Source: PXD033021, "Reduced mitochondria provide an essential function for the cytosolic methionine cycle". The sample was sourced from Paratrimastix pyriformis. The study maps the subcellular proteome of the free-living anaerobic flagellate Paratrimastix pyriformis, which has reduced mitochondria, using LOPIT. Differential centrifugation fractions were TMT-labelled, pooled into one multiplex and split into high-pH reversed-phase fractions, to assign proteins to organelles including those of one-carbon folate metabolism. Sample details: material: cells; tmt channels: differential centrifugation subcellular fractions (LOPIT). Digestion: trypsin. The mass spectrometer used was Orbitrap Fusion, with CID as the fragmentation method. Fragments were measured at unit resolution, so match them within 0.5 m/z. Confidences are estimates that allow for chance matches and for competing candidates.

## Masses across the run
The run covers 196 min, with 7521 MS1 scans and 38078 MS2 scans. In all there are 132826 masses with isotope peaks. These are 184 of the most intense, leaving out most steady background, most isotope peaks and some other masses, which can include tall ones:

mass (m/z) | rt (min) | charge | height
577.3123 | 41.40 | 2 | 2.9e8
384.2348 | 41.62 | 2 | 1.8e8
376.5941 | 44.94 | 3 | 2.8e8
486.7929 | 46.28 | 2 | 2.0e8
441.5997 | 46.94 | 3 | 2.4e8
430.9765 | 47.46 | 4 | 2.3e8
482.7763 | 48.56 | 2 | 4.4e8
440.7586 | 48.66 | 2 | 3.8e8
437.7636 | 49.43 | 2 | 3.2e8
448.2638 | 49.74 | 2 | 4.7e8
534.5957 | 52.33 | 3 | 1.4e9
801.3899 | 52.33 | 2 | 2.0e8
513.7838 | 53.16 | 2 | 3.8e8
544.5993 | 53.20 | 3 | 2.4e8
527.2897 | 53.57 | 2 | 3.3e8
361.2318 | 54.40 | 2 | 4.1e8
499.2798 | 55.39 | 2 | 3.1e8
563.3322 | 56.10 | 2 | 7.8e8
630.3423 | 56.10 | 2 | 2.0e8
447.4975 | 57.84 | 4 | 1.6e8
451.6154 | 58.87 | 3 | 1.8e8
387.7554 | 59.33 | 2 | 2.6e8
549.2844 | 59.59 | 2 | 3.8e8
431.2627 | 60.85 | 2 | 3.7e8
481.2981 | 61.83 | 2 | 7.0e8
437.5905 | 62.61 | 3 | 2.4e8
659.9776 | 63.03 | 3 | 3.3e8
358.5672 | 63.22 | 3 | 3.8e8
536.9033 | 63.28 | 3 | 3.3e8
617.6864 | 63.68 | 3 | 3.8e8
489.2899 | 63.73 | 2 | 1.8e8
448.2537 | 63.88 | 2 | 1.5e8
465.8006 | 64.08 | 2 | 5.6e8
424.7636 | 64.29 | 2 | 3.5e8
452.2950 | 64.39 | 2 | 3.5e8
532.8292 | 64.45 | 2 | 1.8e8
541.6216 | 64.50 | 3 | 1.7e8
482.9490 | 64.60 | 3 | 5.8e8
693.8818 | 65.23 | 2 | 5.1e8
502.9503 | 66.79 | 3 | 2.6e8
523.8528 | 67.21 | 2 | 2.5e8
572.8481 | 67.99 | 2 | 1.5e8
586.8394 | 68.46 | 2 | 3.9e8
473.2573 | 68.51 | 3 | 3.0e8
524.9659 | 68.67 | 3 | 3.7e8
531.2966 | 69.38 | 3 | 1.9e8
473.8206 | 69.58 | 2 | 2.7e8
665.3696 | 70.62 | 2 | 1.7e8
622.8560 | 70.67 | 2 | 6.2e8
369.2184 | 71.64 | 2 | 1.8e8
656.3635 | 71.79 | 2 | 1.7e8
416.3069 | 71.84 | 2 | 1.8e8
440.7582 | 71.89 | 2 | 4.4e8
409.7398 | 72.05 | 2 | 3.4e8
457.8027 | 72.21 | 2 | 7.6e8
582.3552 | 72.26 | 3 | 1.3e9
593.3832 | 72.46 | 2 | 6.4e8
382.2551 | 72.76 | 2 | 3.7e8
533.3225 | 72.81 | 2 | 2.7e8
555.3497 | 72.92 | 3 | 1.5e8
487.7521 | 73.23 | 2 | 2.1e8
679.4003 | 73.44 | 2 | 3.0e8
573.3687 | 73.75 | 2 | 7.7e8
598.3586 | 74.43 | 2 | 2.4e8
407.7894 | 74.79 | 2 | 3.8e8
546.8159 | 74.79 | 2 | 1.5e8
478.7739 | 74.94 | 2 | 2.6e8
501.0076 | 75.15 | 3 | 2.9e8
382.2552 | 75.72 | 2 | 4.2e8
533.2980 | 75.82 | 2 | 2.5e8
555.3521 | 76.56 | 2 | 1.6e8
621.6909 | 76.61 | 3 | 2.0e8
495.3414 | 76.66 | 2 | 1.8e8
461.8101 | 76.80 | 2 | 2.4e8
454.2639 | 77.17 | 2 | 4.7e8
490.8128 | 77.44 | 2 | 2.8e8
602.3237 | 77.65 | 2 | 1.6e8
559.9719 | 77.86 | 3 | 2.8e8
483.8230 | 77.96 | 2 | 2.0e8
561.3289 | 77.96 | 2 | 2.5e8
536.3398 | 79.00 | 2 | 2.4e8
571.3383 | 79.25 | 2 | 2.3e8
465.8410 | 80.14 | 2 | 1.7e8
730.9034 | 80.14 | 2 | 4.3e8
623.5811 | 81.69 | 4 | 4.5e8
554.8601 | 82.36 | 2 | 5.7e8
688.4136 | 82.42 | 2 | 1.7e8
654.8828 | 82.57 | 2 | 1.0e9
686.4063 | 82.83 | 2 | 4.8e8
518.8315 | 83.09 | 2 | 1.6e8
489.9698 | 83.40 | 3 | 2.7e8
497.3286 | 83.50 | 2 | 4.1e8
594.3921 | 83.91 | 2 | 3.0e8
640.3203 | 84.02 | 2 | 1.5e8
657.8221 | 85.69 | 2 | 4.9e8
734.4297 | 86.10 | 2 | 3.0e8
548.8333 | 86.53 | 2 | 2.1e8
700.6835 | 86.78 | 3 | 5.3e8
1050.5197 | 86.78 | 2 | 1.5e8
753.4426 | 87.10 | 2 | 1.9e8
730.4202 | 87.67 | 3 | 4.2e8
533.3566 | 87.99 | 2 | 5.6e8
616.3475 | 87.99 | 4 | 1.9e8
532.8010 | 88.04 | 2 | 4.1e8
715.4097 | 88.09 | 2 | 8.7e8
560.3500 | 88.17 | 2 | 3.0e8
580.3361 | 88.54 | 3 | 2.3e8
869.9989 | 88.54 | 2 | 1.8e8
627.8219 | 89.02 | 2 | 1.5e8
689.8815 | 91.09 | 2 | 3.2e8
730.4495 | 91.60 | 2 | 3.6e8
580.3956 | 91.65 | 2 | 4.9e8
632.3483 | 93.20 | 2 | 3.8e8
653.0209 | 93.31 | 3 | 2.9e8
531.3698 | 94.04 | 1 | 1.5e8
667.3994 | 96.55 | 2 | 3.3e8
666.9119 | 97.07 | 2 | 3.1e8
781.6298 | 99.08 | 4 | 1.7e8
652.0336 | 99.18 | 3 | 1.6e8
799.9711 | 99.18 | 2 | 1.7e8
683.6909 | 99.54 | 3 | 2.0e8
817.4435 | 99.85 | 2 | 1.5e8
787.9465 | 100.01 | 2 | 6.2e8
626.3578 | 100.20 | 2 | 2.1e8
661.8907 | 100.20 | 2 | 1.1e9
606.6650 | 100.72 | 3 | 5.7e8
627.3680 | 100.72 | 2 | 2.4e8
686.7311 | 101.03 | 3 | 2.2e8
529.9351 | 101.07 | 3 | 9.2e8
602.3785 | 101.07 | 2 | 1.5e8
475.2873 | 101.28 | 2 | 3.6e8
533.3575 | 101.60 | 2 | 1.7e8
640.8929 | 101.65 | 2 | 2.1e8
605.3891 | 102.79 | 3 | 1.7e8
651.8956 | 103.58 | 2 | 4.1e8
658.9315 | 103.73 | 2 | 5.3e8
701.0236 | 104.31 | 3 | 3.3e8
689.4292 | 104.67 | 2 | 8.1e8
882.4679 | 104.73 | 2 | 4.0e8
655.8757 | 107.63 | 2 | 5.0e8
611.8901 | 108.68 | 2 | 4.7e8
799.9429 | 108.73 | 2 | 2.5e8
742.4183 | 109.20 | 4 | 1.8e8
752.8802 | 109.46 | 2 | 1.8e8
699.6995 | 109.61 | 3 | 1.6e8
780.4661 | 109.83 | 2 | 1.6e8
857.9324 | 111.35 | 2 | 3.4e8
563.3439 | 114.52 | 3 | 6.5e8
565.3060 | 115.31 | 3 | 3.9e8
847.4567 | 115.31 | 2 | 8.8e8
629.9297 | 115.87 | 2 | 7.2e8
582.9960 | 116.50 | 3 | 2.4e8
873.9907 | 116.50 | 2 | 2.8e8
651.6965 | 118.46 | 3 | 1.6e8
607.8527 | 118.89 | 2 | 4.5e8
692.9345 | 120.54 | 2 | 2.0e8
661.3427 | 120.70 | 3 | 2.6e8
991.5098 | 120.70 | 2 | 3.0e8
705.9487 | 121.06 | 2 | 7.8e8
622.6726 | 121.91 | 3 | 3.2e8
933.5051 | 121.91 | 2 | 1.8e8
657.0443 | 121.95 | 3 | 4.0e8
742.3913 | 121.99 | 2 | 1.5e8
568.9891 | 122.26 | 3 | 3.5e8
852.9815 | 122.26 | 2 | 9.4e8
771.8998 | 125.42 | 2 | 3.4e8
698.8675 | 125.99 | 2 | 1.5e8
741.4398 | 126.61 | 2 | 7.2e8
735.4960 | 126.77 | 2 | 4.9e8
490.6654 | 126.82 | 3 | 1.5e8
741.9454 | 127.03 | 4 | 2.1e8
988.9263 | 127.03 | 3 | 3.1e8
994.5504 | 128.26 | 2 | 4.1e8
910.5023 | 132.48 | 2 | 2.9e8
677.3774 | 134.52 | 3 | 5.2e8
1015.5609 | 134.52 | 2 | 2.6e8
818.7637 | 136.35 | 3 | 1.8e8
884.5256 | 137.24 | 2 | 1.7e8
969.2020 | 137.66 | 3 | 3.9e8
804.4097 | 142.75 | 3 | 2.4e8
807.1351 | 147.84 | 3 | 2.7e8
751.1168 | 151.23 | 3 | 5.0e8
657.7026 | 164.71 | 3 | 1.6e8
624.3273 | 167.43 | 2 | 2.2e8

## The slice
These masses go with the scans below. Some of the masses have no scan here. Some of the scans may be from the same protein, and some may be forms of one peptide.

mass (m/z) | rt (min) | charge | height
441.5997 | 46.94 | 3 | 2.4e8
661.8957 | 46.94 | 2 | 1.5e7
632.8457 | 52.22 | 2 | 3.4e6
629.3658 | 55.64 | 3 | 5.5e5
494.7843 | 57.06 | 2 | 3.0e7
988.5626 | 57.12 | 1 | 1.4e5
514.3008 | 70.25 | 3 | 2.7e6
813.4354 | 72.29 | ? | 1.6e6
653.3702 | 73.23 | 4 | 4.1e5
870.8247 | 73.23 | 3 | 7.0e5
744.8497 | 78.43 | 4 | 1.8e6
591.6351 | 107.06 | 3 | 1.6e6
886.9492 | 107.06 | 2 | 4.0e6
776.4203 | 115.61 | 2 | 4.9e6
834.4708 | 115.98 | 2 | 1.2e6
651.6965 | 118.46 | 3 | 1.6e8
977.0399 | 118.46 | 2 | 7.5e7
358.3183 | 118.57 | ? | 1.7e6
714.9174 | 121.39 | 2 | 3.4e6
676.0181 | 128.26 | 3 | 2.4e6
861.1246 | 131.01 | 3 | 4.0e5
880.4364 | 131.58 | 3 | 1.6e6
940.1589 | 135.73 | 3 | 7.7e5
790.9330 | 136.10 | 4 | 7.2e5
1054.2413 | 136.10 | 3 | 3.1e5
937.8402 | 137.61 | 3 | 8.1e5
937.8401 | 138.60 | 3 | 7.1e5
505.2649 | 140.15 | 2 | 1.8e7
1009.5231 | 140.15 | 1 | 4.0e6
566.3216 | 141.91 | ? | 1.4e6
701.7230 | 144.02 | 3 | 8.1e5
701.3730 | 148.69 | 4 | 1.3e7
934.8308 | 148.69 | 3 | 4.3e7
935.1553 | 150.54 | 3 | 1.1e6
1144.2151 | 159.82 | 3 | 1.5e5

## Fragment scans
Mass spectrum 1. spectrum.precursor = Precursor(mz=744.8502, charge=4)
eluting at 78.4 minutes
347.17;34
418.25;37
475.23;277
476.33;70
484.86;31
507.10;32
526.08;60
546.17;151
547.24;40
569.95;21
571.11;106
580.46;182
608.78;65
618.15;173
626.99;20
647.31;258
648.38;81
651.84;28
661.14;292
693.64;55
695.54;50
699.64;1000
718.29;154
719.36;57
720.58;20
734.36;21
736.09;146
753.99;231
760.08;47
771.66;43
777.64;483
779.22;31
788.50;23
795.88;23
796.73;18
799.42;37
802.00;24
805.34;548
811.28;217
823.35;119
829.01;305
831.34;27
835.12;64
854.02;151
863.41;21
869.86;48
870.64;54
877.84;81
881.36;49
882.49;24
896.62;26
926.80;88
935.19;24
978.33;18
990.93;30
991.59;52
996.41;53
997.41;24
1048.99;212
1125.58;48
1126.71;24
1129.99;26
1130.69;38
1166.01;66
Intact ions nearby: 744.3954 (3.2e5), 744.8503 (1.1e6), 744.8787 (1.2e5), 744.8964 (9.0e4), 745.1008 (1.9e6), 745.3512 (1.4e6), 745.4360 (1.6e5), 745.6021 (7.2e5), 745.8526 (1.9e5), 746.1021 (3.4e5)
Candidate: [+229.1629]-QIC[+57.0215]AEHGINHEGYLEDYATAGAGDR
Estimated confidence: high, 99%
Other candidates: -
Peaks accounted for:
ion	m/z
y3	347.17
y4	418.25
y5	475.23
y6	546.17
y7	647.31
y8	718.29
y9	881.36
y10	996.41
y11	1125.58
b5	831.34
b12++	788.50
b13++	869.86
b13+++	580.46
b14++	926.80
b15++	990.93
b15+++	661.14
b16+++	699.64
b17+++	753.99
b18+++	777.64
b19+++	811.28
y16-H2O++ or b21+++	854.02
y5 13C	476.33
y6 13C	547.24
y7 13C	648.38
y8 13C	719.36
y9 13C	882.49
y10 13C	997.41
y11 13C	1126.71

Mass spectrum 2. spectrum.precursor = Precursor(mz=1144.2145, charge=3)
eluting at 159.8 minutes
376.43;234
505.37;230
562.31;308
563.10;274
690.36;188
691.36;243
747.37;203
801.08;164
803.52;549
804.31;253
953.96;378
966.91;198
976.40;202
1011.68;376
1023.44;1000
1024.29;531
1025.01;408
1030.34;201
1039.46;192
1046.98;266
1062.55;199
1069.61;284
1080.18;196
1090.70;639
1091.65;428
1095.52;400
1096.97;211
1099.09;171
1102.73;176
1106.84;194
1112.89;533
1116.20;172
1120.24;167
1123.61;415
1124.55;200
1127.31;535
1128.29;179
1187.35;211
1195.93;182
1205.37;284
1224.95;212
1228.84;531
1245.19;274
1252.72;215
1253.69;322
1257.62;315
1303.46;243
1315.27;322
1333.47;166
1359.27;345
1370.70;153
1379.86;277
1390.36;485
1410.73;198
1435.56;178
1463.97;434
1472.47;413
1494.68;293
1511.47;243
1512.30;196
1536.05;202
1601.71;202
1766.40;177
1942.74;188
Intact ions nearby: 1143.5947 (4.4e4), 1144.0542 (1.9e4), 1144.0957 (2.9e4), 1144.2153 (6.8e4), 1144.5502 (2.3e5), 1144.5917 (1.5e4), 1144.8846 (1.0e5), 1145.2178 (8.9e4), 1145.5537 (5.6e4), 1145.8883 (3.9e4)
Candidate: NLFNPENFFQGTDGGGAGNNWAVGYLQGEK[+229.1629]
Estimated confidence: high, 99%
Other candidates: -
Peaks accounted for:
ion	m/z
y1	376.43
y2	505.37
y3	562.31
y4	690.36
y5	803.52
y7	1023.44
y10	1379.86
y11++	747.37
y17++	953.96
y18++	1011.68
y20++	1090.70
b8	976.40
b9	1123.61
b27++	1435.56
b28++	1463.97
y7 13C	1024.29
b9 13C	1124.55

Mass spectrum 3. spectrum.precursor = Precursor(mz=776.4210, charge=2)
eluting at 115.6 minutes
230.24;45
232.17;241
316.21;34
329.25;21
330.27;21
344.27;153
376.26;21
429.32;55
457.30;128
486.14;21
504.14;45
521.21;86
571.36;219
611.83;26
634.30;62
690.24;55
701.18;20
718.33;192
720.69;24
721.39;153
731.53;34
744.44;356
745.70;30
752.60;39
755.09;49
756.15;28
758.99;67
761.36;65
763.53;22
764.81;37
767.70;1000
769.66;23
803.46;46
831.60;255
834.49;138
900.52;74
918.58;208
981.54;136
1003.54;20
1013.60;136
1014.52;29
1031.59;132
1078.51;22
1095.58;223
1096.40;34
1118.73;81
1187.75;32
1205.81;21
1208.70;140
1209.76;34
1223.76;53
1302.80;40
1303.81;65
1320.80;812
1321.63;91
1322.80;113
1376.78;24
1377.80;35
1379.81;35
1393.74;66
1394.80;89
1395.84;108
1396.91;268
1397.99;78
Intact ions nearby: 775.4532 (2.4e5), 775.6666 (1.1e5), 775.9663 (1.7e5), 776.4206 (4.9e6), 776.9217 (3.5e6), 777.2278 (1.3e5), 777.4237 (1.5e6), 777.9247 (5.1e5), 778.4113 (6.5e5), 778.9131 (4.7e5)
Candidate: [+229.1629]-NLNFLSISSDGR
Estimated confidence: high, 99%
Other candidates: -
Peaks accounted for:
ion	m/z
y2	232.17
y5	521.21
y6	634.30
y7	721.39
y8	834.49
y9	981.54
y10	1095.58
y11	1208.70
b1	344.27
b2	457.30
b3	571.36
b4	718.33
b5	831.60
b6	918.58
b7	1031.59
b8	1118.73
b9	1205.81
b10	1320.80
b11	1377.80
y3-H2O	329.25
y3-NH3	330.27
y10-NH3	1078.51
b6-H2O	900.52
b7-H2O	1013.60
b9-H2O	1187.75
b10-H2O	1302.80
b10-NH3	1303.81
a1	316.21
a2	429.32
a5	803.46
precursor-H2O++	767.70
b7-H2O 13C	1014.52
y10 13C	1096.40
y11 13C	1209.76
b10 13C	1321.63

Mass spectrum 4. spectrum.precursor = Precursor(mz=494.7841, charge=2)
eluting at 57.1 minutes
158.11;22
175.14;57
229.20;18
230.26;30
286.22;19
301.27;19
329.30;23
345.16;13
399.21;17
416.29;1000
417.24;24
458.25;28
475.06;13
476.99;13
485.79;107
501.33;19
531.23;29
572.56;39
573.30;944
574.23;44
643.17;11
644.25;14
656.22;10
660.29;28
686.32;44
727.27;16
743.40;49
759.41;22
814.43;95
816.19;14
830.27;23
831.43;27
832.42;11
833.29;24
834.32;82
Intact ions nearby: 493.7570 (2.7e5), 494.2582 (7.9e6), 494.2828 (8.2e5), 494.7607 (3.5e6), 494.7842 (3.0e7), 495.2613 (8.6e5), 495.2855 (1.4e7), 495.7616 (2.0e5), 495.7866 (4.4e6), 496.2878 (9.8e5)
Candidate: [+229.1629]-VEDIGAR
Estimated confidence: fairly high, 95%
Other candidates: -
Peaks accounted for:
ion	m/z
y1	175.14
y4	416.29
y5	531.23
y6	660.29
b1	329.30
b2	458.25
b3	573.30
b4	686.32
b5	743.40
b6	814.43
y1-NH3	158.11
a1	301.27
precursor-H2O++	485.79
y4 13C	417.24
b3 13C	574.23

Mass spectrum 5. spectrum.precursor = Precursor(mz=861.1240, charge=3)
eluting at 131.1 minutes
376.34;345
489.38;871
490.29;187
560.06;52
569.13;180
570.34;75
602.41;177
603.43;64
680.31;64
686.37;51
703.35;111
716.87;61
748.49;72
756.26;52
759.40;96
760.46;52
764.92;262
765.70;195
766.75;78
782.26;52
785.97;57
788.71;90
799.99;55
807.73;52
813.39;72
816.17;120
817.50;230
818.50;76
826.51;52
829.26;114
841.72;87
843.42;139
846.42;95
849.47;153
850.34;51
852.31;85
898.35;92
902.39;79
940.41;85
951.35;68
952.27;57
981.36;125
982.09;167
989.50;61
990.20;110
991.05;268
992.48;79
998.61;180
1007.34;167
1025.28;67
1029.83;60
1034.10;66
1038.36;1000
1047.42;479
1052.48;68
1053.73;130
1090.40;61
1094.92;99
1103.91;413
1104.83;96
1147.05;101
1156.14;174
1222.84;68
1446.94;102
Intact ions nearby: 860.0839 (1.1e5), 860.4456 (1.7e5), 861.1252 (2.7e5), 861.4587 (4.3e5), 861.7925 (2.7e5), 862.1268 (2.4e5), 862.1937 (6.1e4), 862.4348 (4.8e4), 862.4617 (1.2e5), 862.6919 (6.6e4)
Candidate: EAAPEAPVDATGLNEADINTLIK[+229.1629]
Estimated confidence: fairly high, 90%
Other candidates: -
Peaks accounted for:
ion	m/z
y1	376.34
y2	489.38
y3	602.41
y4	703.35
y5	817.50
y10++	680.31
y13++	816.17
y17++	1007.34
b6	569.13
b10	951.35
b11	1052.48
b17++	826.51
b19++	940.41
b21++	1047.42
b22++	1103.91
y4-NH3	686.37
b20-H2O++	981.36
b21-H2O++	1038.36
a9	852.31
y2 13C	490.29
y3 13C	603.43
y5 13C	818.50

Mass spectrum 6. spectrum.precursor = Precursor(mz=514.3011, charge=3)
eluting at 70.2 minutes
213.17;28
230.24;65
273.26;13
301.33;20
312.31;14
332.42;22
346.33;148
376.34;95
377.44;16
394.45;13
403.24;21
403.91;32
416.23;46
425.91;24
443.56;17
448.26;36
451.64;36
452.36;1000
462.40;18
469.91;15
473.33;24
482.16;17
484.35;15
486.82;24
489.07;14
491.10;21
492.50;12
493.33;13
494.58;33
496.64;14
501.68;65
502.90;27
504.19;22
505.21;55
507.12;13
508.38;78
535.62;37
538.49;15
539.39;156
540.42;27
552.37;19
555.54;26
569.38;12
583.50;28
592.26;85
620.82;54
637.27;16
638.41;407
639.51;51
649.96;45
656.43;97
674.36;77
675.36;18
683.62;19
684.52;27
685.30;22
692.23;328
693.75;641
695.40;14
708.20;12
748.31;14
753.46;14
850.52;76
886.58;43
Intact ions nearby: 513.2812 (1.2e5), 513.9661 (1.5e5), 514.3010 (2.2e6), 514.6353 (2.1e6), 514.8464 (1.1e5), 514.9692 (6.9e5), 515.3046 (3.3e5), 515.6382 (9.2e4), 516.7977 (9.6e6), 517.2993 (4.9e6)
Candidate: [+229.1629]-AFSRPDVYK[+229.1629]
Estimated confidence: high, 99%
Other candidates: -
Peaks accounted for:
ion	m/z
y1	376.34
y2	539.39
y3	638.41
y5	850.52
y5++	425.91
y8++	620.82
b2	448.26
b4++	346.33
b6++	452.36
b8++	583.50
y1 13C	377.44
y2 13C	540.42
y3 13C	639.51

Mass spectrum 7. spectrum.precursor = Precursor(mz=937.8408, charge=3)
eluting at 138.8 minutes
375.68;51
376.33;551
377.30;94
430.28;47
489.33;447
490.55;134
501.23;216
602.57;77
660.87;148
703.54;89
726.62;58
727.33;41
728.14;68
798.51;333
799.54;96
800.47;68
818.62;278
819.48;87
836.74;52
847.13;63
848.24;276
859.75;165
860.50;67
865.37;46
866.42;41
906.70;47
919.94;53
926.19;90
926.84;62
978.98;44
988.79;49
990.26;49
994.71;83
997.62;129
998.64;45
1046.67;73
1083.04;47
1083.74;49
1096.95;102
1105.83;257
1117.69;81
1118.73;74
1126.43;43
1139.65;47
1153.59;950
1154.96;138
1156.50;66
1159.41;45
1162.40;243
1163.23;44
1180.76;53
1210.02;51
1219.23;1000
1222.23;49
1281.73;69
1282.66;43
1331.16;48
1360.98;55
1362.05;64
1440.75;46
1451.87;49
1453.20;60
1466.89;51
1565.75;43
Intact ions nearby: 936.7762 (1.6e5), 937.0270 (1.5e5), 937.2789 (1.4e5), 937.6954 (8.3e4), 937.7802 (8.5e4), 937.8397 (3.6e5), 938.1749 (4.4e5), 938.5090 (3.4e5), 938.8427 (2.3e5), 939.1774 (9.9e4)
Against scan 5, the neutral mass is about 230.15 Da heavier. The peaks in common include that scan's y1, y2, y3 and y4. Moved by the same mass, divided by the ion's charge: scan 5's b21++ to 1162.40.
Candidate: [+229.1629]-EAAPEAPVDATGLNEADIN[+0.9840]TLIK[+229.1629]
Estimated confidence: high, 98%
Other candidates: -
Peaks accounted for:
ion	m/z
y1	376.33
y2	489.33
y3	602.57
y4	703.54
y5	818.62
y7	1046.67
y8	1117.69
y10	1360.98
y20++	1156.50
b2	430.28
b3	501.23
b5	727.33
b6	798.51
b8	994.71
b10	1180.76
b11	1281.73
b13	1451.87
b13++	726.62
b14	1565.75
b15++	848.24
b18++	997.62
b20++	1105.83
b21++	1162.40
b12-H2O++	660.87
y1 13C	377.30
b6 13C	799.54
y5 13C	819.48
b11 13C	1282.66

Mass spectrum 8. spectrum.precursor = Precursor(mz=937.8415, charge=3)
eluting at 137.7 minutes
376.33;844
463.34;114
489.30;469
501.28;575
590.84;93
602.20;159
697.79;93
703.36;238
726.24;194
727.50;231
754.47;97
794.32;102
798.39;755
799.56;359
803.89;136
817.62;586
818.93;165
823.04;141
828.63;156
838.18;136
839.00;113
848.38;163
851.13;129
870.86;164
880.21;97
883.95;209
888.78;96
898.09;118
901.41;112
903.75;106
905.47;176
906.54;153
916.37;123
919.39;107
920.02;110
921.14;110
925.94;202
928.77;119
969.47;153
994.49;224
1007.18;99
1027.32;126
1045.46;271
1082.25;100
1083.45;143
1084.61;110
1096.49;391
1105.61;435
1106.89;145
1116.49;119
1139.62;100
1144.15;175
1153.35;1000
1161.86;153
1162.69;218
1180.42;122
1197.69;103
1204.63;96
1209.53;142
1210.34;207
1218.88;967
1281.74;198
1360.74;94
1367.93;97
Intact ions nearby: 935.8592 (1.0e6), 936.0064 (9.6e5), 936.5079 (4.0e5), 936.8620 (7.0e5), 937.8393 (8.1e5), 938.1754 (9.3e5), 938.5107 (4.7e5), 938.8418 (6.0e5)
Same precursor as scan 7. A modification may sit on another residue here, which would move the fragments between the two sites. Recurring here: scan 7's b11, b13++, b15++, b20++, y1, y2, y4 and y10.
Candidate: [+229.1629]-EAAPEAPVDATGLN[+0.9840]EADINTLIK[+229.1629]
Estimated confidence: fairly high, 95%
Other candidates: -
Peaks accounted for:
ion	m/z
y1	376.33
y2	489.30
y4	703.36
y5	817.62
y7	1045.46
y8	1116.49
y10	1360.74
b3	501.28
b5	727.50
b6	798.39
b8	994.49
b10	1180.42
b11	1281.74
b13++	726.24
b15++	848.38
b16++	883.95
b20++	1105.61
b22++	1218.88
b20-H2O++	1096.49
b21-H2O++	1153.35
b6 13C	799.56

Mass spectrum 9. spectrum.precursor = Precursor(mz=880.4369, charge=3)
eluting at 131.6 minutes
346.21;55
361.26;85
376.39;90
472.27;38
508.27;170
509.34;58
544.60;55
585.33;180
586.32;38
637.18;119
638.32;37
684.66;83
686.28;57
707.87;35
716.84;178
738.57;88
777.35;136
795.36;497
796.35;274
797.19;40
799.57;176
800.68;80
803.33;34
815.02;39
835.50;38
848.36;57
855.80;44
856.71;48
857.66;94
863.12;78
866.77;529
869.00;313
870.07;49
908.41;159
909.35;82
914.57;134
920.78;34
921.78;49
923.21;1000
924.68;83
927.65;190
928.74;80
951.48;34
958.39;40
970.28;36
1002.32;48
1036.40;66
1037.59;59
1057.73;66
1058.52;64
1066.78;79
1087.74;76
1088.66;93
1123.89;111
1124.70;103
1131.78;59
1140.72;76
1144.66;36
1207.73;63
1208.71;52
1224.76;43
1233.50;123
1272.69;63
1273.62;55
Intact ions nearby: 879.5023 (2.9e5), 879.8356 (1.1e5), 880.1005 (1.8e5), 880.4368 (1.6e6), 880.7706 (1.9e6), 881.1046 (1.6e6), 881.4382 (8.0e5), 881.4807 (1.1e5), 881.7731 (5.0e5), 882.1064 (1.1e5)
Candidate: [+229.1629]-EIITLQC[+57.0215]GQC[+57.0215]GNQIGTEFWR
Estimated confidence: high, 99%
Other candidates: -
Peaks accounted for:
ion	m/z
y2	361.26
y3	508.27
y4	637.18
y5	738.57
y6	795.36
y7	908.41
y8	1036.40
y10	1207.73
y11++	684.66
b2	472.27
b3	585.33
b4	686.28
b5	799.57
b6	927.65
b7	1087.74
b8	1144.66
b9	1272.69
b10++	716.84
b13++	866.77
b14++	923.21
b15++	951.48
b19++	1233.50
y6-H2O or y13++	777.35
y3 13C	509.34
b3 13C	586.32
y4 13C	638.32
y6 13C	796.35
b5 13C	800.68
y7 13C	909.35
b6 13C	928.74
y10 13C	1208.71
b9 13C	1273.62

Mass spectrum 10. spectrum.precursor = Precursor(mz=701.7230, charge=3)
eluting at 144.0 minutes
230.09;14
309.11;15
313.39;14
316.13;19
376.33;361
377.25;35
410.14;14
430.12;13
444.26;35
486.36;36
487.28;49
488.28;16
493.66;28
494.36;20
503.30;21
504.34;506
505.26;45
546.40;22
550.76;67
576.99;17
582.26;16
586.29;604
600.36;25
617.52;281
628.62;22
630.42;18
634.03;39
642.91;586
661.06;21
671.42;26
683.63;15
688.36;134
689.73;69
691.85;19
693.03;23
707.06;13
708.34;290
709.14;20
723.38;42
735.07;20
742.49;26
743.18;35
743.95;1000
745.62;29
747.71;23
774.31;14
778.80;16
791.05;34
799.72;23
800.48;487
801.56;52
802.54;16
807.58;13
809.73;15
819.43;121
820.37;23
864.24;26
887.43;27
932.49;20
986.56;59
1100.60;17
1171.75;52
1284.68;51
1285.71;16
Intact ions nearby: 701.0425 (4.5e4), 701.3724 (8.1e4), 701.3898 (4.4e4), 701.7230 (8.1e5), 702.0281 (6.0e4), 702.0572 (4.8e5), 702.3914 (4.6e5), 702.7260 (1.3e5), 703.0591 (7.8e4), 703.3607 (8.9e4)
Candidate: [+229.1629]-ENEGDLVNAIMALQK[+229.1629]
Estimated confidence: high, 99%
Other candidates: -
Peaks accounted for:
ion	m/z
y1	376.33
y2	504.34
y3	617.52
y4	688.36
y5	819.43
y6	932.49
b6	887.43
b7	986.56
b8	1100.60
b9	1171.75
b9++	586.29
b10	1284.68
b10++	642.91
b11++	708.34
b12++	743.95
b13++	800.48
y2-H2O	486.36
y2-NH3	487.28
y4-NH3	671.42
y12-H2O++	742.49
b10-H2O++	634.03
b12-H2O++	735.07
y1 13C	377.25
y2-NH3 13C	488.28
y2 13C	505.26
y5 13C	820.37
b10 13C	1285.71

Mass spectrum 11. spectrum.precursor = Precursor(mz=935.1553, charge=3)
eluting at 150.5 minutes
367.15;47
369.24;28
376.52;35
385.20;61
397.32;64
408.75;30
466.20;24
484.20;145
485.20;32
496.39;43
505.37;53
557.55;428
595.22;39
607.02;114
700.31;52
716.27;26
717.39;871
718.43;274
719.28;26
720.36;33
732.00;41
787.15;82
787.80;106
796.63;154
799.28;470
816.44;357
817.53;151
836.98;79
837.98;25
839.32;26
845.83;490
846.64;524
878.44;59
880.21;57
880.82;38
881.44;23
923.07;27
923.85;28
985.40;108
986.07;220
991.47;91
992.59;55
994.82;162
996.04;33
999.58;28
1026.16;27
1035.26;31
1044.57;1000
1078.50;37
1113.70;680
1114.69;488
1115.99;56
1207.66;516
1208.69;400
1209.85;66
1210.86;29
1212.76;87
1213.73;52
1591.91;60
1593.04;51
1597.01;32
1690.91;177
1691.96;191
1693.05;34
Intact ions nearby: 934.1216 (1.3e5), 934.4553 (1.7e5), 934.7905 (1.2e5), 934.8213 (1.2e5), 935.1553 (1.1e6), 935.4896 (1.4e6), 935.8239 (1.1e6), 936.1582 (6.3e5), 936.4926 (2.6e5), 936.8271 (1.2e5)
Candidate: [+229.1629]-MPDFSALSQ[+0.9840]PGTEVPSLVPDEK[+229.1629]
Estimated confidence: high, 98%
Other candidates: -
Peaks accounted for:
ion	m/z
y2	505.37
y4	717.39
y5	816.44
y5++	408.75
y8	1113.70
y8++	557.55
y9	1212.76
y9++	607.02
y13	1597.01
y13++	799.28
b4	720.36
b6	878.44
b7	991.47
b8	1078.50
b9	1207.66
b12++	732.00
b13	1591.91
b13++	796.63
b14	1690.91
b14++	845.83
b17++	994.82
b14-H2O++	836.98
b17-H2O++	985.40
b18-H2O++	1035.26
b13-H2O++ or b13-NH3++	787.80
y4 13C	718.43
y5 13C	817.53
b7 13C	992.59
y8 13C	1114.69
b9 13C	1208.69
y9 13C	1213.73
b13 13C	1593.04
b14 13C	1691.96

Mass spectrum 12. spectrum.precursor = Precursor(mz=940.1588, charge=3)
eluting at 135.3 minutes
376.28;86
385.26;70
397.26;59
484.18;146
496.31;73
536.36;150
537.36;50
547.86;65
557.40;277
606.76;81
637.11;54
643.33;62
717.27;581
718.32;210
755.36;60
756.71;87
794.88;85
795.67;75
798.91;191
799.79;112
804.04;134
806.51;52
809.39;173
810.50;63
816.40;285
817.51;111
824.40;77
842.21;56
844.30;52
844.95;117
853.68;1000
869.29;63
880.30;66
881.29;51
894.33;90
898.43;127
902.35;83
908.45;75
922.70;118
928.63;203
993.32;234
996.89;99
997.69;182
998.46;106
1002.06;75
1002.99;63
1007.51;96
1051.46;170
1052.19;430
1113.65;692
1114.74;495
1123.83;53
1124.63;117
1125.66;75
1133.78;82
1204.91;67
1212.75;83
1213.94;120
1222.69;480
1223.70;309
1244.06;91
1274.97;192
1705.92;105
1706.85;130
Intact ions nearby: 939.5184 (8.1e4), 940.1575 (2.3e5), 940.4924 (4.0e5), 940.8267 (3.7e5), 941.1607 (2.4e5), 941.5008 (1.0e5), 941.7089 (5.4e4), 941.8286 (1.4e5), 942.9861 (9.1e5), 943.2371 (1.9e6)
Relative to scan 11, the neutral mass is about 15.01 Da heavier. Recurring here: scan 11's y4, y5, y8, y8++, y9, y9++ and y13++. Moved by the same mass, divided by the ion's charge: that scan's b13++ to 804.04, b14 to 1705.92, b14++ to 853.68, b17++ to 1002.06.
Candidate: [+229.1629]-M[+15.9949]PDFSALSQPGTEVPSLVPDEK[+229.1629]
Estimated confidence: fairly high, 90%
Other candidates: -
Peaks accounted for:
ion	m/z
y1	376.28
y4	717.27
y5	816.40
y8	1113.65
y8++	557.40
y9	1212.75
y9++	606.76
y13++	798.91
b6	894.33
b7	1007.51
b8++	547.86
b13++	804.04
b14	1705.92
b14++	853.68
b15++	902.35
b17++	1002.06
b18++	1051.46
y14-H2O	1706.85
b13-H2O++	794.88
b14-H2O++	844.30
y5 13C	817.51
y8 13C	1114.74

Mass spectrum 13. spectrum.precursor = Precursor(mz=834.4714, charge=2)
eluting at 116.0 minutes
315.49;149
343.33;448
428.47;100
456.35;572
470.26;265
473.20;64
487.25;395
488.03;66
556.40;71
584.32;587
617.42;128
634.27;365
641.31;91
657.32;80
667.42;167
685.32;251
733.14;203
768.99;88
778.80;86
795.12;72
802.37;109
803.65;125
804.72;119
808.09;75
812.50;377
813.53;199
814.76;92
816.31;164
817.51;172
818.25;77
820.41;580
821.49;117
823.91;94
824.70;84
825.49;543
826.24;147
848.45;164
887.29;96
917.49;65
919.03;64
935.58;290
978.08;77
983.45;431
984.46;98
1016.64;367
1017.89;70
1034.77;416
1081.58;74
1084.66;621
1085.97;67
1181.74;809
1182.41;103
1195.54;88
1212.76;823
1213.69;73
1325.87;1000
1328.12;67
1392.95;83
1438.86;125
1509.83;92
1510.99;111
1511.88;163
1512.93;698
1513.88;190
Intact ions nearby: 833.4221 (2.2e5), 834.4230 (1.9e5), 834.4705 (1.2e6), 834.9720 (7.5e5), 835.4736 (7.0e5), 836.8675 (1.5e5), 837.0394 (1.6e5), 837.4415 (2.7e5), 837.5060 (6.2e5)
Candidate: [+229.1629]-LIQTYSVFPNTR
Estimated confidence: high, 99%
Other candidates: -
Peaks accounted for:
ion	m/z
y4	487.25
y5	634.27
y7	820.41
y8	983.45
y9	1084.66
y10	1212.76
y11	1325.87
b1	343.33
b2	456.35
b3	584.32
b4	685.32
b5	848.45
b6	935.58
b7	1034.77
b8	1181.74
b10	1392.95
y4-NH3	470.26
y5-NH3	617.42
y7-H2O	802.37
y10-NH3	1195.54
b4-H2O	667.42
b6-H2O	917.49
b7-H2O	1016.64
a2	428.47
a3	556.40
a4	657.32
precursor-H2O++	825.49
y7 13C	821.49
y8 13C	984.46
y10 13C	1213.69

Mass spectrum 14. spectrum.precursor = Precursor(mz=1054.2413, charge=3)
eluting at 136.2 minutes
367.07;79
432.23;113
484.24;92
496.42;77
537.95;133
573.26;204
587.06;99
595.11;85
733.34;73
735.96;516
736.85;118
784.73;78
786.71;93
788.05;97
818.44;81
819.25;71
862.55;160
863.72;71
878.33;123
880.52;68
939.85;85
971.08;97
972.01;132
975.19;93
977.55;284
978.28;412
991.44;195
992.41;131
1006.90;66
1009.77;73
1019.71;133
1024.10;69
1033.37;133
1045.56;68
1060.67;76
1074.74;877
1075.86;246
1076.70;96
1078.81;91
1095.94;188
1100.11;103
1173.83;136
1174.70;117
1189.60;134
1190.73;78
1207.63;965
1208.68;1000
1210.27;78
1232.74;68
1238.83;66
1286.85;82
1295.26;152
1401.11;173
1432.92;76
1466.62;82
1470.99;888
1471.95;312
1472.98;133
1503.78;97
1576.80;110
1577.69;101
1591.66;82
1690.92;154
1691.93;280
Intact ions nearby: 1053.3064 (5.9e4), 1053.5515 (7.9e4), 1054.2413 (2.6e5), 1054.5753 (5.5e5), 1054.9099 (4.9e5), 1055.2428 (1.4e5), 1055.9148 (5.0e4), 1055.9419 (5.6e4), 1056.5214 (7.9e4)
Relative to scan 11, this peptide measures about 357.26 Da heavier. Shared peaks include that scan's b6, b7, b8, b9, b13 and b14. Moved by the same mass, divided by the ion's charge: scan 11's y2 to 862.55 (y3 here), y4 to 1074.74 (y5 here), y5 to 1173.83 (y6 here), y8 to 1470.99 (y9 here), y8++ to 735.96 (y9++ here).
Candidate: [+229.1629]-MPDFSALSQ[+0.9840]PGTEVPSLVPDEK[+229.1629]K[+229.1629]
Estimated confidence: fairly high, 85%
Other candidates: -
Peaks accounted for:
ion	m/z
y2	733.34
y3	862.55
y4	977.55
y5	1074.74
y5++	537.95
y6	1173.83
y7	1286.85
y9	1470.99
y9++	735.96
y22++	1401.11
b3	573.26
b6	878.33
b7	991.44
b7++	496.42
b8	1078.81
b9	1207.63
b13	1591.66
b14	1690.92
y15-H2O++	1033.37
b8-H2O	1060.67
b9-H2O	1189.60
y3 13C	863.72
b7 13C	992.41
y5 13C	1075.86
y6 13C	1174.70
b9-H2O 13C	1190.73
y9 13C	1471.95

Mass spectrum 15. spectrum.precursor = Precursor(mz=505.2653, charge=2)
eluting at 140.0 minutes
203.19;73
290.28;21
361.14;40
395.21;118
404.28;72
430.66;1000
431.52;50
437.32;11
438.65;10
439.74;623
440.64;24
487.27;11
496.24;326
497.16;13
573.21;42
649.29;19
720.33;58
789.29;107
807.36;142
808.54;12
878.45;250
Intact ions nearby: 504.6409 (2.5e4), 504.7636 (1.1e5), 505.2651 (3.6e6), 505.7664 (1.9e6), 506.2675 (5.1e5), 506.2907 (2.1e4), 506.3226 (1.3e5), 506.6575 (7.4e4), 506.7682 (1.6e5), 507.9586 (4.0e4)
Candidate: [+229.1629]-MPDFSAL
Estimated confidence: high, 99%
Other candidates: -
Peaks accounted for:
ion	m/z
y2	203.19
y3	290.28
y6	649.29
b1	361.14
b3	573.21
b4	720.33
b5	807.36
b6	878.45
b5-H2O	789.29
precursor-H2O++	496.24
b5 13C	808.54

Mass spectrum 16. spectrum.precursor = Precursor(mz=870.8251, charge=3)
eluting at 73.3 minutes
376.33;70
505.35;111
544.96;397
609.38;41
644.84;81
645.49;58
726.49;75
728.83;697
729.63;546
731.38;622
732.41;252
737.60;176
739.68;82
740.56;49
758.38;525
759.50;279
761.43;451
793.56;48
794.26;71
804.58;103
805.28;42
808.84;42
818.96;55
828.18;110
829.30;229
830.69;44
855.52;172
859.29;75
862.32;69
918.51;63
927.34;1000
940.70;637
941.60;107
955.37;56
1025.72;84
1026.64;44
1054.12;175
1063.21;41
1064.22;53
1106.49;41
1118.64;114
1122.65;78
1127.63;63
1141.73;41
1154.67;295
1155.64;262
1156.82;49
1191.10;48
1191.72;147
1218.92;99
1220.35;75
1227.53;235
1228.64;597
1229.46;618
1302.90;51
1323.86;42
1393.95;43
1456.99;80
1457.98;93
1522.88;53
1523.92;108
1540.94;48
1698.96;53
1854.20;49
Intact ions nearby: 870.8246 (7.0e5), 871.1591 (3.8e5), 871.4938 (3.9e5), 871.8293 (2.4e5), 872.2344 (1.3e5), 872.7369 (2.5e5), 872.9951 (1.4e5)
Candidate: [+42.0106]-SAEAK[+229.1629]PVAEPAAEK[+229.1629]PEEK[+229.1629]
Estimated confidence: high, 99%
Other candidates: -
Peaks accounted for:
ion	m/z
y1	376.33
y2	505.35
y4	731.38
y5++	544.96
y6++	609.38
y7++	644.84
y9	1456.99
y9++	728.83
y10++	793.56
y11++	829.30
y13++	927.34
y14+++	737.60
y15+++	761.43
y16+++	804.58
y17+++	828.18
b5	758.38
b6	855.52
b8	1025.72
b9	1154.67
b12	1393.95
b13	1522.88
b14++	940.70
y4 13C	732.41
b5 13C	759.50
b8 13C	1026.64
b9 13C	1155.64

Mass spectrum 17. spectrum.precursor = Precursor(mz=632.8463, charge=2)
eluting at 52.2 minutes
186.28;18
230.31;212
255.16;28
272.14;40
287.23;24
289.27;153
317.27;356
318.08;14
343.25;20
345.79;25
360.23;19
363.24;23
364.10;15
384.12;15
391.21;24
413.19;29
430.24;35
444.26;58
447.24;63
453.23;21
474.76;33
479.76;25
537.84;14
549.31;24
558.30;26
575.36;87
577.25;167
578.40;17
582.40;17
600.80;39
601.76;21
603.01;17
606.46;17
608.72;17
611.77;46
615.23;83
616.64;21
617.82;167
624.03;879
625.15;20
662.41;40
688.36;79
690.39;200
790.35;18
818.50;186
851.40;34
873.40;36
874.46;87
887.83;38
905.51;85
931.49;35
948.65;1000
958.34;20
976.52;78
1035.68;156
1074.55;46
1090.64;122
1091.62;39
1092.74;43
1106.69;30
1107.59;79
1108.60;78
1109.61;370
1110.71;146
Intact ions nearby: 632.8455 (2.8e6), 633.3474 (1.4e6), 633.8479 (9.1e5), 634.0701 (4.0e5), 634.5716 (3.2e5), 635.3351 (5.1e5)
Candidate: [+229.1629]-SPYIQSANR
Estimated confidence: high, 99%
Other candidates: -
Peaks accounted for:
ion	m/z
y3	360.23
y4	447.24
y5	575.36
y6	688.36
y7	851.40
y8	948.65
y8++	474.76
b1	317.27
b3	577.25
b4	690.39
b5	818.50
b6	905.51
b7	976.52
b8	1090.64
y2-NH3	272.14
y4-NH3	430.24
y5-NH3	558.30
y8-NH3	931.49
a3	549.31
a4	662.41
a1 or y2	289.27
precursor-H2O++	624.03
b3 13C	578.40
b8 13C	1091.62

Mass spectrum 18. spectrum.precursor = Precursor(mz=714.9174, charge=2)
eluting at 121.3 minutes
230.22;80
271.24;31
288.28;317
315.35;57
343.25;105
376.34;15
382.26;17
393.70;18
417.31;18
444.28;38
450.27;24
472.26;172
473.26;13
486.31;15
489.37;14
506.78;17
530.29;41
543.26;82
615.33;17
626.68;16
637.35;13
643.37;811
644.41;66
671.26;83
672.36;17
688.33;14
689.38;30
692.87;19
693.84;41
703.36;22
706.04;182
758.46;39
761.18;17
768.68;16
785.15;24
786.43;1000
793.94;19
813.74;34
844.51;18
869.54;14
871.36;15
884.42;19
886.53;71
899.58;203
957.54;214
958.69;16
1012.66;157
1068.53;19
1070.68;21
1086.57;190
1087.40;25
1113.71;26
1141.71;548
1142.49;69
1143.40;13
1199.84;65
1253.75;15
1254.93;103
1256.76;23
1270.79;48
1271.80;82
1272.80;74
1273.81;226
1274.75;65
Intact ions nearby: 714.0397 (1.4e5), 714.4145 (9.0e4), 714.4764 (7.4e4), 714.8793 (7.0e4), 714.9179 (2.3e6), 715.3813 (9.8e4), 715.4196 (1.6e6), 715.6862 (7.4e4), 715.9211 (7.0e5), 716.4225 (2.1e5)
Candidate: [+229.1629]-LEAQDILELR
Estimated confidence: high, 99%
Other candidates: -
Peaks accounted for:
ion	m/z
y2	288.28
y4	530.29
y5	643.37
y7	886.53
y8	957.54
y9	1086.57
b1	343.25
b2	472.26
b3	543.26
b4	671.26
b5	786.43
b6	899.58
b7	1012.66
b8	1141.71
b9	1254.93
y2-NH3	271.24
a1	315.35
a2	444.28
a8	1113.71
precursor-H2O++	706.04
b2 13C	473.26
y5 13C	644.41
b4 13C	672.36
y8 13C	958.69
y9 13C	1087.40

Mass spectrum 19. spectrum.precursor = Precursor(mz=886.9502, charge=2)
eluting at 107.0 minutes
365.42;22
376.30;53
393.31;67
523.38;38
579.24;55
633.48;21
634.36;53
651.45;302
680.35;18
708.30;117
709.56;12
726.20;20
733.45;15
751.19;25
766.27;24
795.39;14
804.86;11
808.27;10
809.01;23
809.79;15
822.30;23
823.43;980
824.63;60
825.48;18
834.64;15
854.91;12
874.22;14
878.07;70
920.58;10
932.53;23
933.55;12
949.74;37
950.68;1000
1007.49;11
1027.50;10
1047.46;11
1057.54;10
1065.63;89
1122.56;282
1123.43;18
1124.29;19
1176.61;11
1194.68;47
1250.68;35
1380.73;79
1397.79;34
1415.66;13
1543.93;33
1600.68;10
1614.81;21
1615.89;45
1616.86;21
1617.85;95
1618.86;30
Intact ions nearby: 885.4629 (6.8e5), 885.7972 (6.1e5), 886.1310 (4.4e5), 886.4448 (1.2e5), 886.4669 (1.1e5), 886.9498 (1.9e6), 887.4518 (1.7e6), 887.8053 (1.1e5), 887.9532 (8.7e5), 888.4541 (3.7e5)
Candidate: [+229.1629]-YWEDPSDQFK[+229.1629]
Estimated confidence: high, 99%
Other candidates: -
Peaks accounted for:
ion	m/z
y1	376.30
y2	523.38
y3	651.45
y6	950.68
y7	1065.63
y8	1194.68
b1	393.31
b2	579.24
b3	708.30
b4	823.43
b6	1007.49
b7	1122.56
b8	1250.68
b9	1397.79
y3-H2O	633.48
y3-NH3	634.36
y6-H2O	932.53
y8-H2O	1176.61
a1	365.42
precursor-H2O++	878.07
b4 13C	824.63
b7 13C	1123.43

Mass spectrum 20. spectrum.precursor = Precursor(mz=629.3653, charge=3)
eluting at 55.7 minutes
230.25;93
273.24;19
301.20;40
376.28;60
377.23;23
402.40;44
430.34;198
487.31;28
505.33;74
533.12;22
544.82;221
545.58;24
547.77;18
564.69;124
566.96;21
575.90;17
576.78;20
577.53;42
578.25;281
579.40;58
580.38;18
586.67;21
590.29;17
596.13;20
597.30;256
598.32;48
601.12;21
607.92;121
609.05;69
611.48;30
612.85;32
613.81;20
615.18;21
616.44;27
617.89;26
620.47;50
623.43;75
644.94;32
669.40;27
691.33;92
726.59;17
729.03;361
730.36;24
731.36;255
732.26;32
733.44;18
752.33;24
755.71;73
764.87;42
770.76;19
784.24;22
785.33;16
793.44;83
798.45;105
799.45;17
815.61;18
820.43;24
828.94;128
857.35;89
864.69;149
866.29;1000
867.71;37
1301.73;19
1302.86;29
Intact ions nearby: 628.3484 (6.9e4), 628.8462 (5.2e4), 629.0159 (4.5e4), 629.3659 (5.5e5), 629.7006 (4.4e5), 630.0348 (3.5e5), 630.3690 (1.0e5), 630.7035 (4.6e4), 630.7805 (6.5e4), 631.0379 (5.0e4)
Against scan 16, the neutral mass is about 724.38 Da lighter. Recurring here: that scan's y1, y2, y4, y5++, y7++, y9++ and y10++. Shifted by that mass, divided by the ion's charge: that scan's b8 to 301.20 (b1 here), b9 to 430.34 (b2 here), b12 to 669.40 (b5 here), b13 to 798.45 (b6 here), b14++ to 578.25 (b7++ here).
Candidate: [+229.1629]-AEPAAEK[+229.1629]PEEK[+229.1629]
Estimated confidence: high, 99%
Other candidates: -
Peaks accounted for:
ion	m/z
y1	376.28
y2	505.33
y4	731.36
y5++	544.82
y7++	644.94
y9++	729.03
y10++	793.44
b1	301.20
b2	430.34
b5	669.40
b6	798.45
b7++	578.25
b9++	691.33
y2-H2O	487.31
y3-H2O	616.44
b8-H2O++	617.89
y4 13C	732.26
b6 13C	799.45

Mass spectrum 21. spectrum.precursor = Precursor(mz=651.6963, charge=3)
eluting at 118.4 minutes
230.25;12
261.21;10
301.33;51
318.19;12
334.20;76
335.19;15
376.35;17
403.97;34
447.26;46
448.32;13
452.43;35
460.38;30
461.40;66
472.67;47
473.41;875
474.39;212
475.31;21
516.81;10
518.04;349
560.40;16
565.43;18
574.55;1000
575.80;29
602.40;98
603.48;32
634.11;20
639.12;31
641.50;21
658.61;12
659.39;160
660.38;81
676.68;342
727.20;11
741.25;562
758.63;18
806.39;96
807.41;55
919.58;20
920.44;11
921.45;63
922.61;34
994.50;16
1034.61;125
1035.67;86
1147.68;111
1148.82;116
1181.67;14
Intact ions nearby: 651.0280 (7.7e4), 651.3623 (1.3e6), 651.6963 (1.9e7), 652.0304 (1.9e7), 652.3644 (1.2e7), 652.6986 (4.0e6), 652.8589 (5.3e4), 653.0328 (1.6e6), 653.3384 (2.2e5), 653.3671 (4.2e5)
Candidate: [+229.1629]-APGSDTYIIFGEPK[+229.1629]
Estimated confidence: high, 99%
Other candidates: -
Peaks accounted for:
ion	m/z
y1	376.35
y2	473.41
y3	602.40
y4	659.39
y5	806.39
y5++	403.97
y6	919.58
y6++	460.38
b1	301.33
b7	921.45
b7++	461.40
b8	1034.61
b8++	518.04
b9	1147.68
b9++	574.55
b11++	676.68
b12++	741.25
y4-H2O	641.50
b7-H2O++	452.43
b10-H2O++	639.12
y2 13C	474.39
y3 13C	603.48
y4 13C	660.38
y5 13C	807.41
y6 13C	920.44
b7 13C	922.61
b8 13C	1035.67

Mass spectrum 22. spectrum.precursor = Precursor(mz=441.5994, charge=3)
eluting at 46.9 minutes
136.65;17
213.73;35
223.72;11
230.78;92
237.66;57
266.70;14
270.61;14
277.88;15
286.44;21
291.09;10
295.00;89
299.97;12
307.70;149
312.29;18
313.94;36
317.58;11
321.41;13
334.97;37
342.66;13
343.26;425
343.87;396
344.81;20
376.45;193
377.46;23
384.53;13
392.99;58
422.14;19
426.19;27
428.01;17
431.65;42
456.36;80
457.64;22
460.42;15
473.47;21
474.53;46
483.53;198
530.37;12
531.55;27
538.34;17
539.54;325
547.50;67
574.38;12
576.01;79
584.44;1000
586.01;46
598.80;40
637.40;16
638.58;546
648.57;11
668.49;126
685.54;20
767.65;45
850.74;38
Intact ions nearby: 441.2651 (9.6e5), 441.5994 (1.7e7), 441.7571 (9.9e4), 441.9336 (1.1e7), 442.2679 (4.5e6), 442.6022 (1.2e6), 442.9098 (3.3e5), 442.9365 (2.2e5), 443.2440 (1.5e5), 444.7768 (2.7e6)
Against scan 6, this peptide measures about 218.11 Da lighter. Recurring here: that scan's y1, y2, y3, y5 and y5++. Moved by the same mass, divided by the ion's charge: that scan's b6++ to 343.26 (b4++ here), b8++ to 474.53 (b6++ here).
Candidate: [+229.1629]-SRPDVYK[+229.1629]
Estimated confidence: high, 98%
Other candidates: -
Peaks accounted for:
ion	m/z
y1	376.45
y2	539.54
y3	638.58
y5	850.74
y5++	426.19
b2	473.47
b4++	343.26
b5++	392.99
b6++	474.53
b2-NH3	456.36
b4-NH3	668.49
b5-NH3	767.65

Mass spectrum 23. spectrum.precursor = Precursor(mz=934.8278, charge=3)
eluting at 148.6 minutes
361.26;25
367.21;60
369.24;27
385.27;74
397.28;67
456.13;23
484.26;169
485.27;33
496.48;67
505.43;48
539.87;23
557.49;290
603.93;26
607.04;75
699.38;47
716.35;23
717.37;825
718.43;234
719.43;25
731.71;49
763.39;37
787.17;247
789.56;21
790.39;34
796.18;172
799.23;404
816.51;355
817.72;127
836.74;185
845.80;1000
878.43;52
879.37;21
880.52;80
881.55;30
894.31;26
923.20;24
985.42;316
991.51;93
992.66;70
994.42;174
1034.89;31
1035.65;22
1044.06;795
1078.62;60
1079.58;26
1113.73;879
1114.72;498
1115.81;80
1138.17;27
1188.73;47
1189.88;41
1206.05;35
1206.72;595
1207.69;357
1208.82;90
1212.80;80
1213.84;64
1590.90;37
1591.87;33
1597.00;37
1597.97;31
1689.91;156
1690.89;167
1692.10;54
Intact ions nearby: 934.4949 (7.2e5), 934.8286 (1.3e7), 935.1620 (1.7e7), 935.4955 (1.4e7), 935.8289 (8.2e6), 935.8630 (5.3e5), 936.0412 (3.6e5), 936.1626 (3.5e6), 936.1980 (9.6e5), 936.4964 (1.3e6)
Compared with scan 11, the neutral mass is about 0.98 Da lighter. Shared peaks include that scan's y4, y5, y8, y8++, y9, y9++, y13 and y13++.
Candidate: [+229.1629]-MPDFSALSQPGTEVPSLVPDEK[+229.1629]
Estimated confidence: high, 99%
Other candidates: -
Peaks accounted for:
ion	m/z
y2	505.43
y4	717.37
y5	816.51
y8	1113.73
y8++	557.49
y9	1212.80
y9++	607.04
y13	1597.00
y13++	799.23
b1	361.26
b6	878.43
b7	991.51
b8	1078.62
b9	1206.72
b13	1590.90
b13++	796.18
b14	1689.91
b14++	845.80
b17++	994.42
y4-H2O	699.38
b9-H2O	1188.73
b13-H2O++	787.17
b14-H2O++	836.74
y4 13C	718.43
b6 13C	879.37
b7 13C	992.66
b8 13C	1079.58
y8 13C	1114.72
b9-H2O 13C	1189.88
b9 13C	1207.69
y9 13C	1213.84
b13 13C	1591.87
y13 13C	1597.97
b14 13C	1690.89

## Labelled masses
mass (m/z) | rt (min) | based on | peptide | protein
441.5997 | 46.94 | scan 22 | [+229.1629]-SRPDVYK[+229.1629] | Nascent polypeptide-associated complex subunit alpha (A0ABQ8UHE0)
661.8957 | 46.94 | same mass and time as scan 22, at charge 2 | [+229.1629]-SRPDVYK[+229.1629] | Nascent polypeptide-associated complex subunit alpha (A0ABQ8UHE0)
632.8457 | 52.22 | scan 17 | [+229.1629]-SPYIQSANR | Tubulin gamma chain (A0ABQ8UFI4)
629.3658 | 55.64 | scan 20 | [+229.1629]-AEPAAEK[+229.1629]PEEK[+229.1629] | Nascent polypeptide-associated complex subunit alpha (A0ABQ8UHE0)
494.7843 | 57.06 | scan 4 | [+229.1629]-VEDIGAR | Nascent polypeptide-associated complex subunit alpha (A0ABQ8UHE0)
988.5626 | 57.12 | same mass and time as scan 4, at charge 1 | [+229.1629]-VEDIGAR | Nascent polypeptide-associated complex subunit alpha (A0ABQ8UHE0)
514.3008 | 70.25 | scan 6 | [+229.1629]-AFSRPDVYK[+229.1629] | Nascent polypeptide-associated complex subunit alpha (A0ABQ8UHE0)
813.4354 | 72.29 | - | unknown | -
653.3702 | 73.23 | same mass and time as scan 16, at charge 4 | [+42.0106]-SAEAK[+229.1629]PVAEPAAEK[+229.1629]PEEK[+229.1629] | Nascent polypeptide-associated complex subunit alpha (A0ABQ8UHE0)
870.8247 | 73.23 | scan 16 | [+42.0106]-SAEAK[+229.1629]PVAEPAAEK[+229.1629]PEEK[+229.1629] | Nascent polypeptide-associated complex subunit alpha (A0ABQ8UHE0)
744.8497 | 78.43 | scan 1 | [+229.1629]-QIC[+57.0215]AEHGINHEGYLEDYATAGAGDR | Tubulin gamma chain (A0ABQ8UFI4)
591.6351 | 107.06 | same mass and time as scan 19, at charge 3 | [+229.1629]-YWEDPSDQFK[+229.1629] | Tubulin gamma chain (A0ABQ8UFI4)
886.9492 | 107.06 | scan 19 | [+229.1629]-YWEDPSDQFK[+229.1629] | Tubulin gamma chain (A0ABQ8UFI4)
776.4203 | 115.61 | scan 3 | [+229.1629]-NLNFLSISSDGR | Tubulin gamma chain (A0ABQ8UFI4)
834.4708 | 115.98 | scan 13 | [+229.1629]-LIQTYSVFPNTR | Tubulin gamma chain (A0ABQ8UFI4)
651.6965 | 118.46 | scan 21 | [+229.1629]-APGSDTYIIFGEPK[+229.1629] | Nascent polypeptide-associated complex subunit alpha (A0ABQ8UHE0)
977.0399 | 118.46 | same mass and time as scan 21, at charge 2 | [+229.1629]-APGSDTYIIFGEPK[+229.1629] | Nascent polypeptide-associated complex subunit alpha (A0ABQ8UHE0)
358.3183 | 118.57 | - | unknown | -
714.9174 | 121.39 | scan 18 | [+229.1629]-LEAQDILELR | Tubulin gamma chain (A0ABQ8UFI4)
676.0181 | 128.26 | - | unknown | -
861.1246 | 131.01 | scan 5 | EAAPEAPVDATGLNEADINTLIK[+229.1629] | Nascent polypeptide-associated complex subunit alpha (A0ABQ8UHE0)
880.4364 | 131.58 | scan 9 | [+229.1629]-EIITLQC[+57.0215]GQC[+57.0215]GNQIGTEFWR | Tubulin gamma chain (A0ABQ8UFI4)
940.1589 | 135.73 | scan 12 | [+229.1629]-M[+15.9949]PDFSALSQPGTEVPSLVPDEK[+229.1629] | Nascent polypeptide-associated complex subunit alpha (A0ABQ8UHE0)
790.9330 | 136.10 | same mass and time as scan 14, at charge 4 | [+229.1629]-MPDFSALSQ[+0.9840]PGTEVPSLVPDEK[+229.1629]K[+229.1629] | Nascent polypeptide-associated complex subunit alpha (A0ABQ8UHE0)
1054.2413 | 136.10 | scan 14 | [+229.1629]-MPDFSALSQ[+0.9840]PGTEVPSLVPDEK[+229.1629]K[+229.1629] | Nascent polypeptide-associated complex subunit alpha (A0ABQ8UHE0)
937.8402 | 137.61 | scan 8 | [+229.1629]-EAAPEAPVDATGLN[+0.9840]EADINTLIK[+229.1629] | Nascent polypeptide-associated complex subunit alpha (A0ABQ8UHE0)
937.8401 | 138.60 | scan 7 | [+229.1629]-EAAPEAPVDATGLNEADIN[+0.9840]TLIK[+229.1629] | Nascent polypeptide-associated complex subunit alpha (A0ABQ8UHE0)
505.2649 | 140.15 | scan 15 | [+229.1629]-MPDFSAL | Nascent polypeptide-associated complex subunit alpha (A0ABQ8UHE0)
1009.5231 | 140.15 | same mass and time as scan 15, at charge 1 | [+229.1629]-MPDFSAL | Nascent polypeptide-associated complex subunit alpha (A0ABQ8UHE0)
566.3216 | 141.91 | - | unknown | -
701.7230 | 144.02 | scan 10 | [+229.1629]-ENEGDLVNAIMALQK[+229.1629] | Nascent polypeptide-associated complex subunit alpha (A0ABQ8UHE0)
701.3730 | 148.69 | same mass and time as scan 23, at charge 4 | [+229.1629]-MPDFSALSQPGTEVPSLVPDEK[+229.1629] | Nascent polypeptide-associated complex subunit alpha (A0ABQ8UHE0)
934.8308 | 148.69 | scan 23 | [+229.1629]-MPDFSALSQPGTEVPSLVPDEK[+229.1629] | Nascent polypeptide-associated complex subunit alpha (A0ABQ8UHE0)
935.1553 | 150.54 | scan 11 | [+229.1629]-MPDFSALSQ[+0.9840]PGTEVPSLVPDEK[+229.1629] | Nascent polypeptide-associated complex subunit alpha (A0ABQ8UHE0)
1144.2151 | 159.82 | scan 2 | NLFNPENFFQGTDGGGAGNNWAVGYLQGEK[+229.1629] | Tubulin gamma chain (A0ABQ8UFI4)

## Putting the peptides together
- Scans 1, 2, 3, 9, 13, 17, 18 and 19: 8 peptides of Tubulin gamma chain (PAPYR_7514, A0ABQ8UFI4). These scans cover residues 3-47, 84-113, 165-176, 360-368, 767-776, 906-917 and 928-937 of its 1318 residues.
- Scans 4, 5, 6, 7, 8, 10, 11, 12, 14, 15, 16, 20, 21, 22 and 23: 11 peptides of Nascent polypeptide-associated complex subunit alpha (PAPYR_5623, A0ABQ8UHE0). These scans cover residues 2-19, 92-121, 132-154, 162-184 and 199-213 of its 213 residues.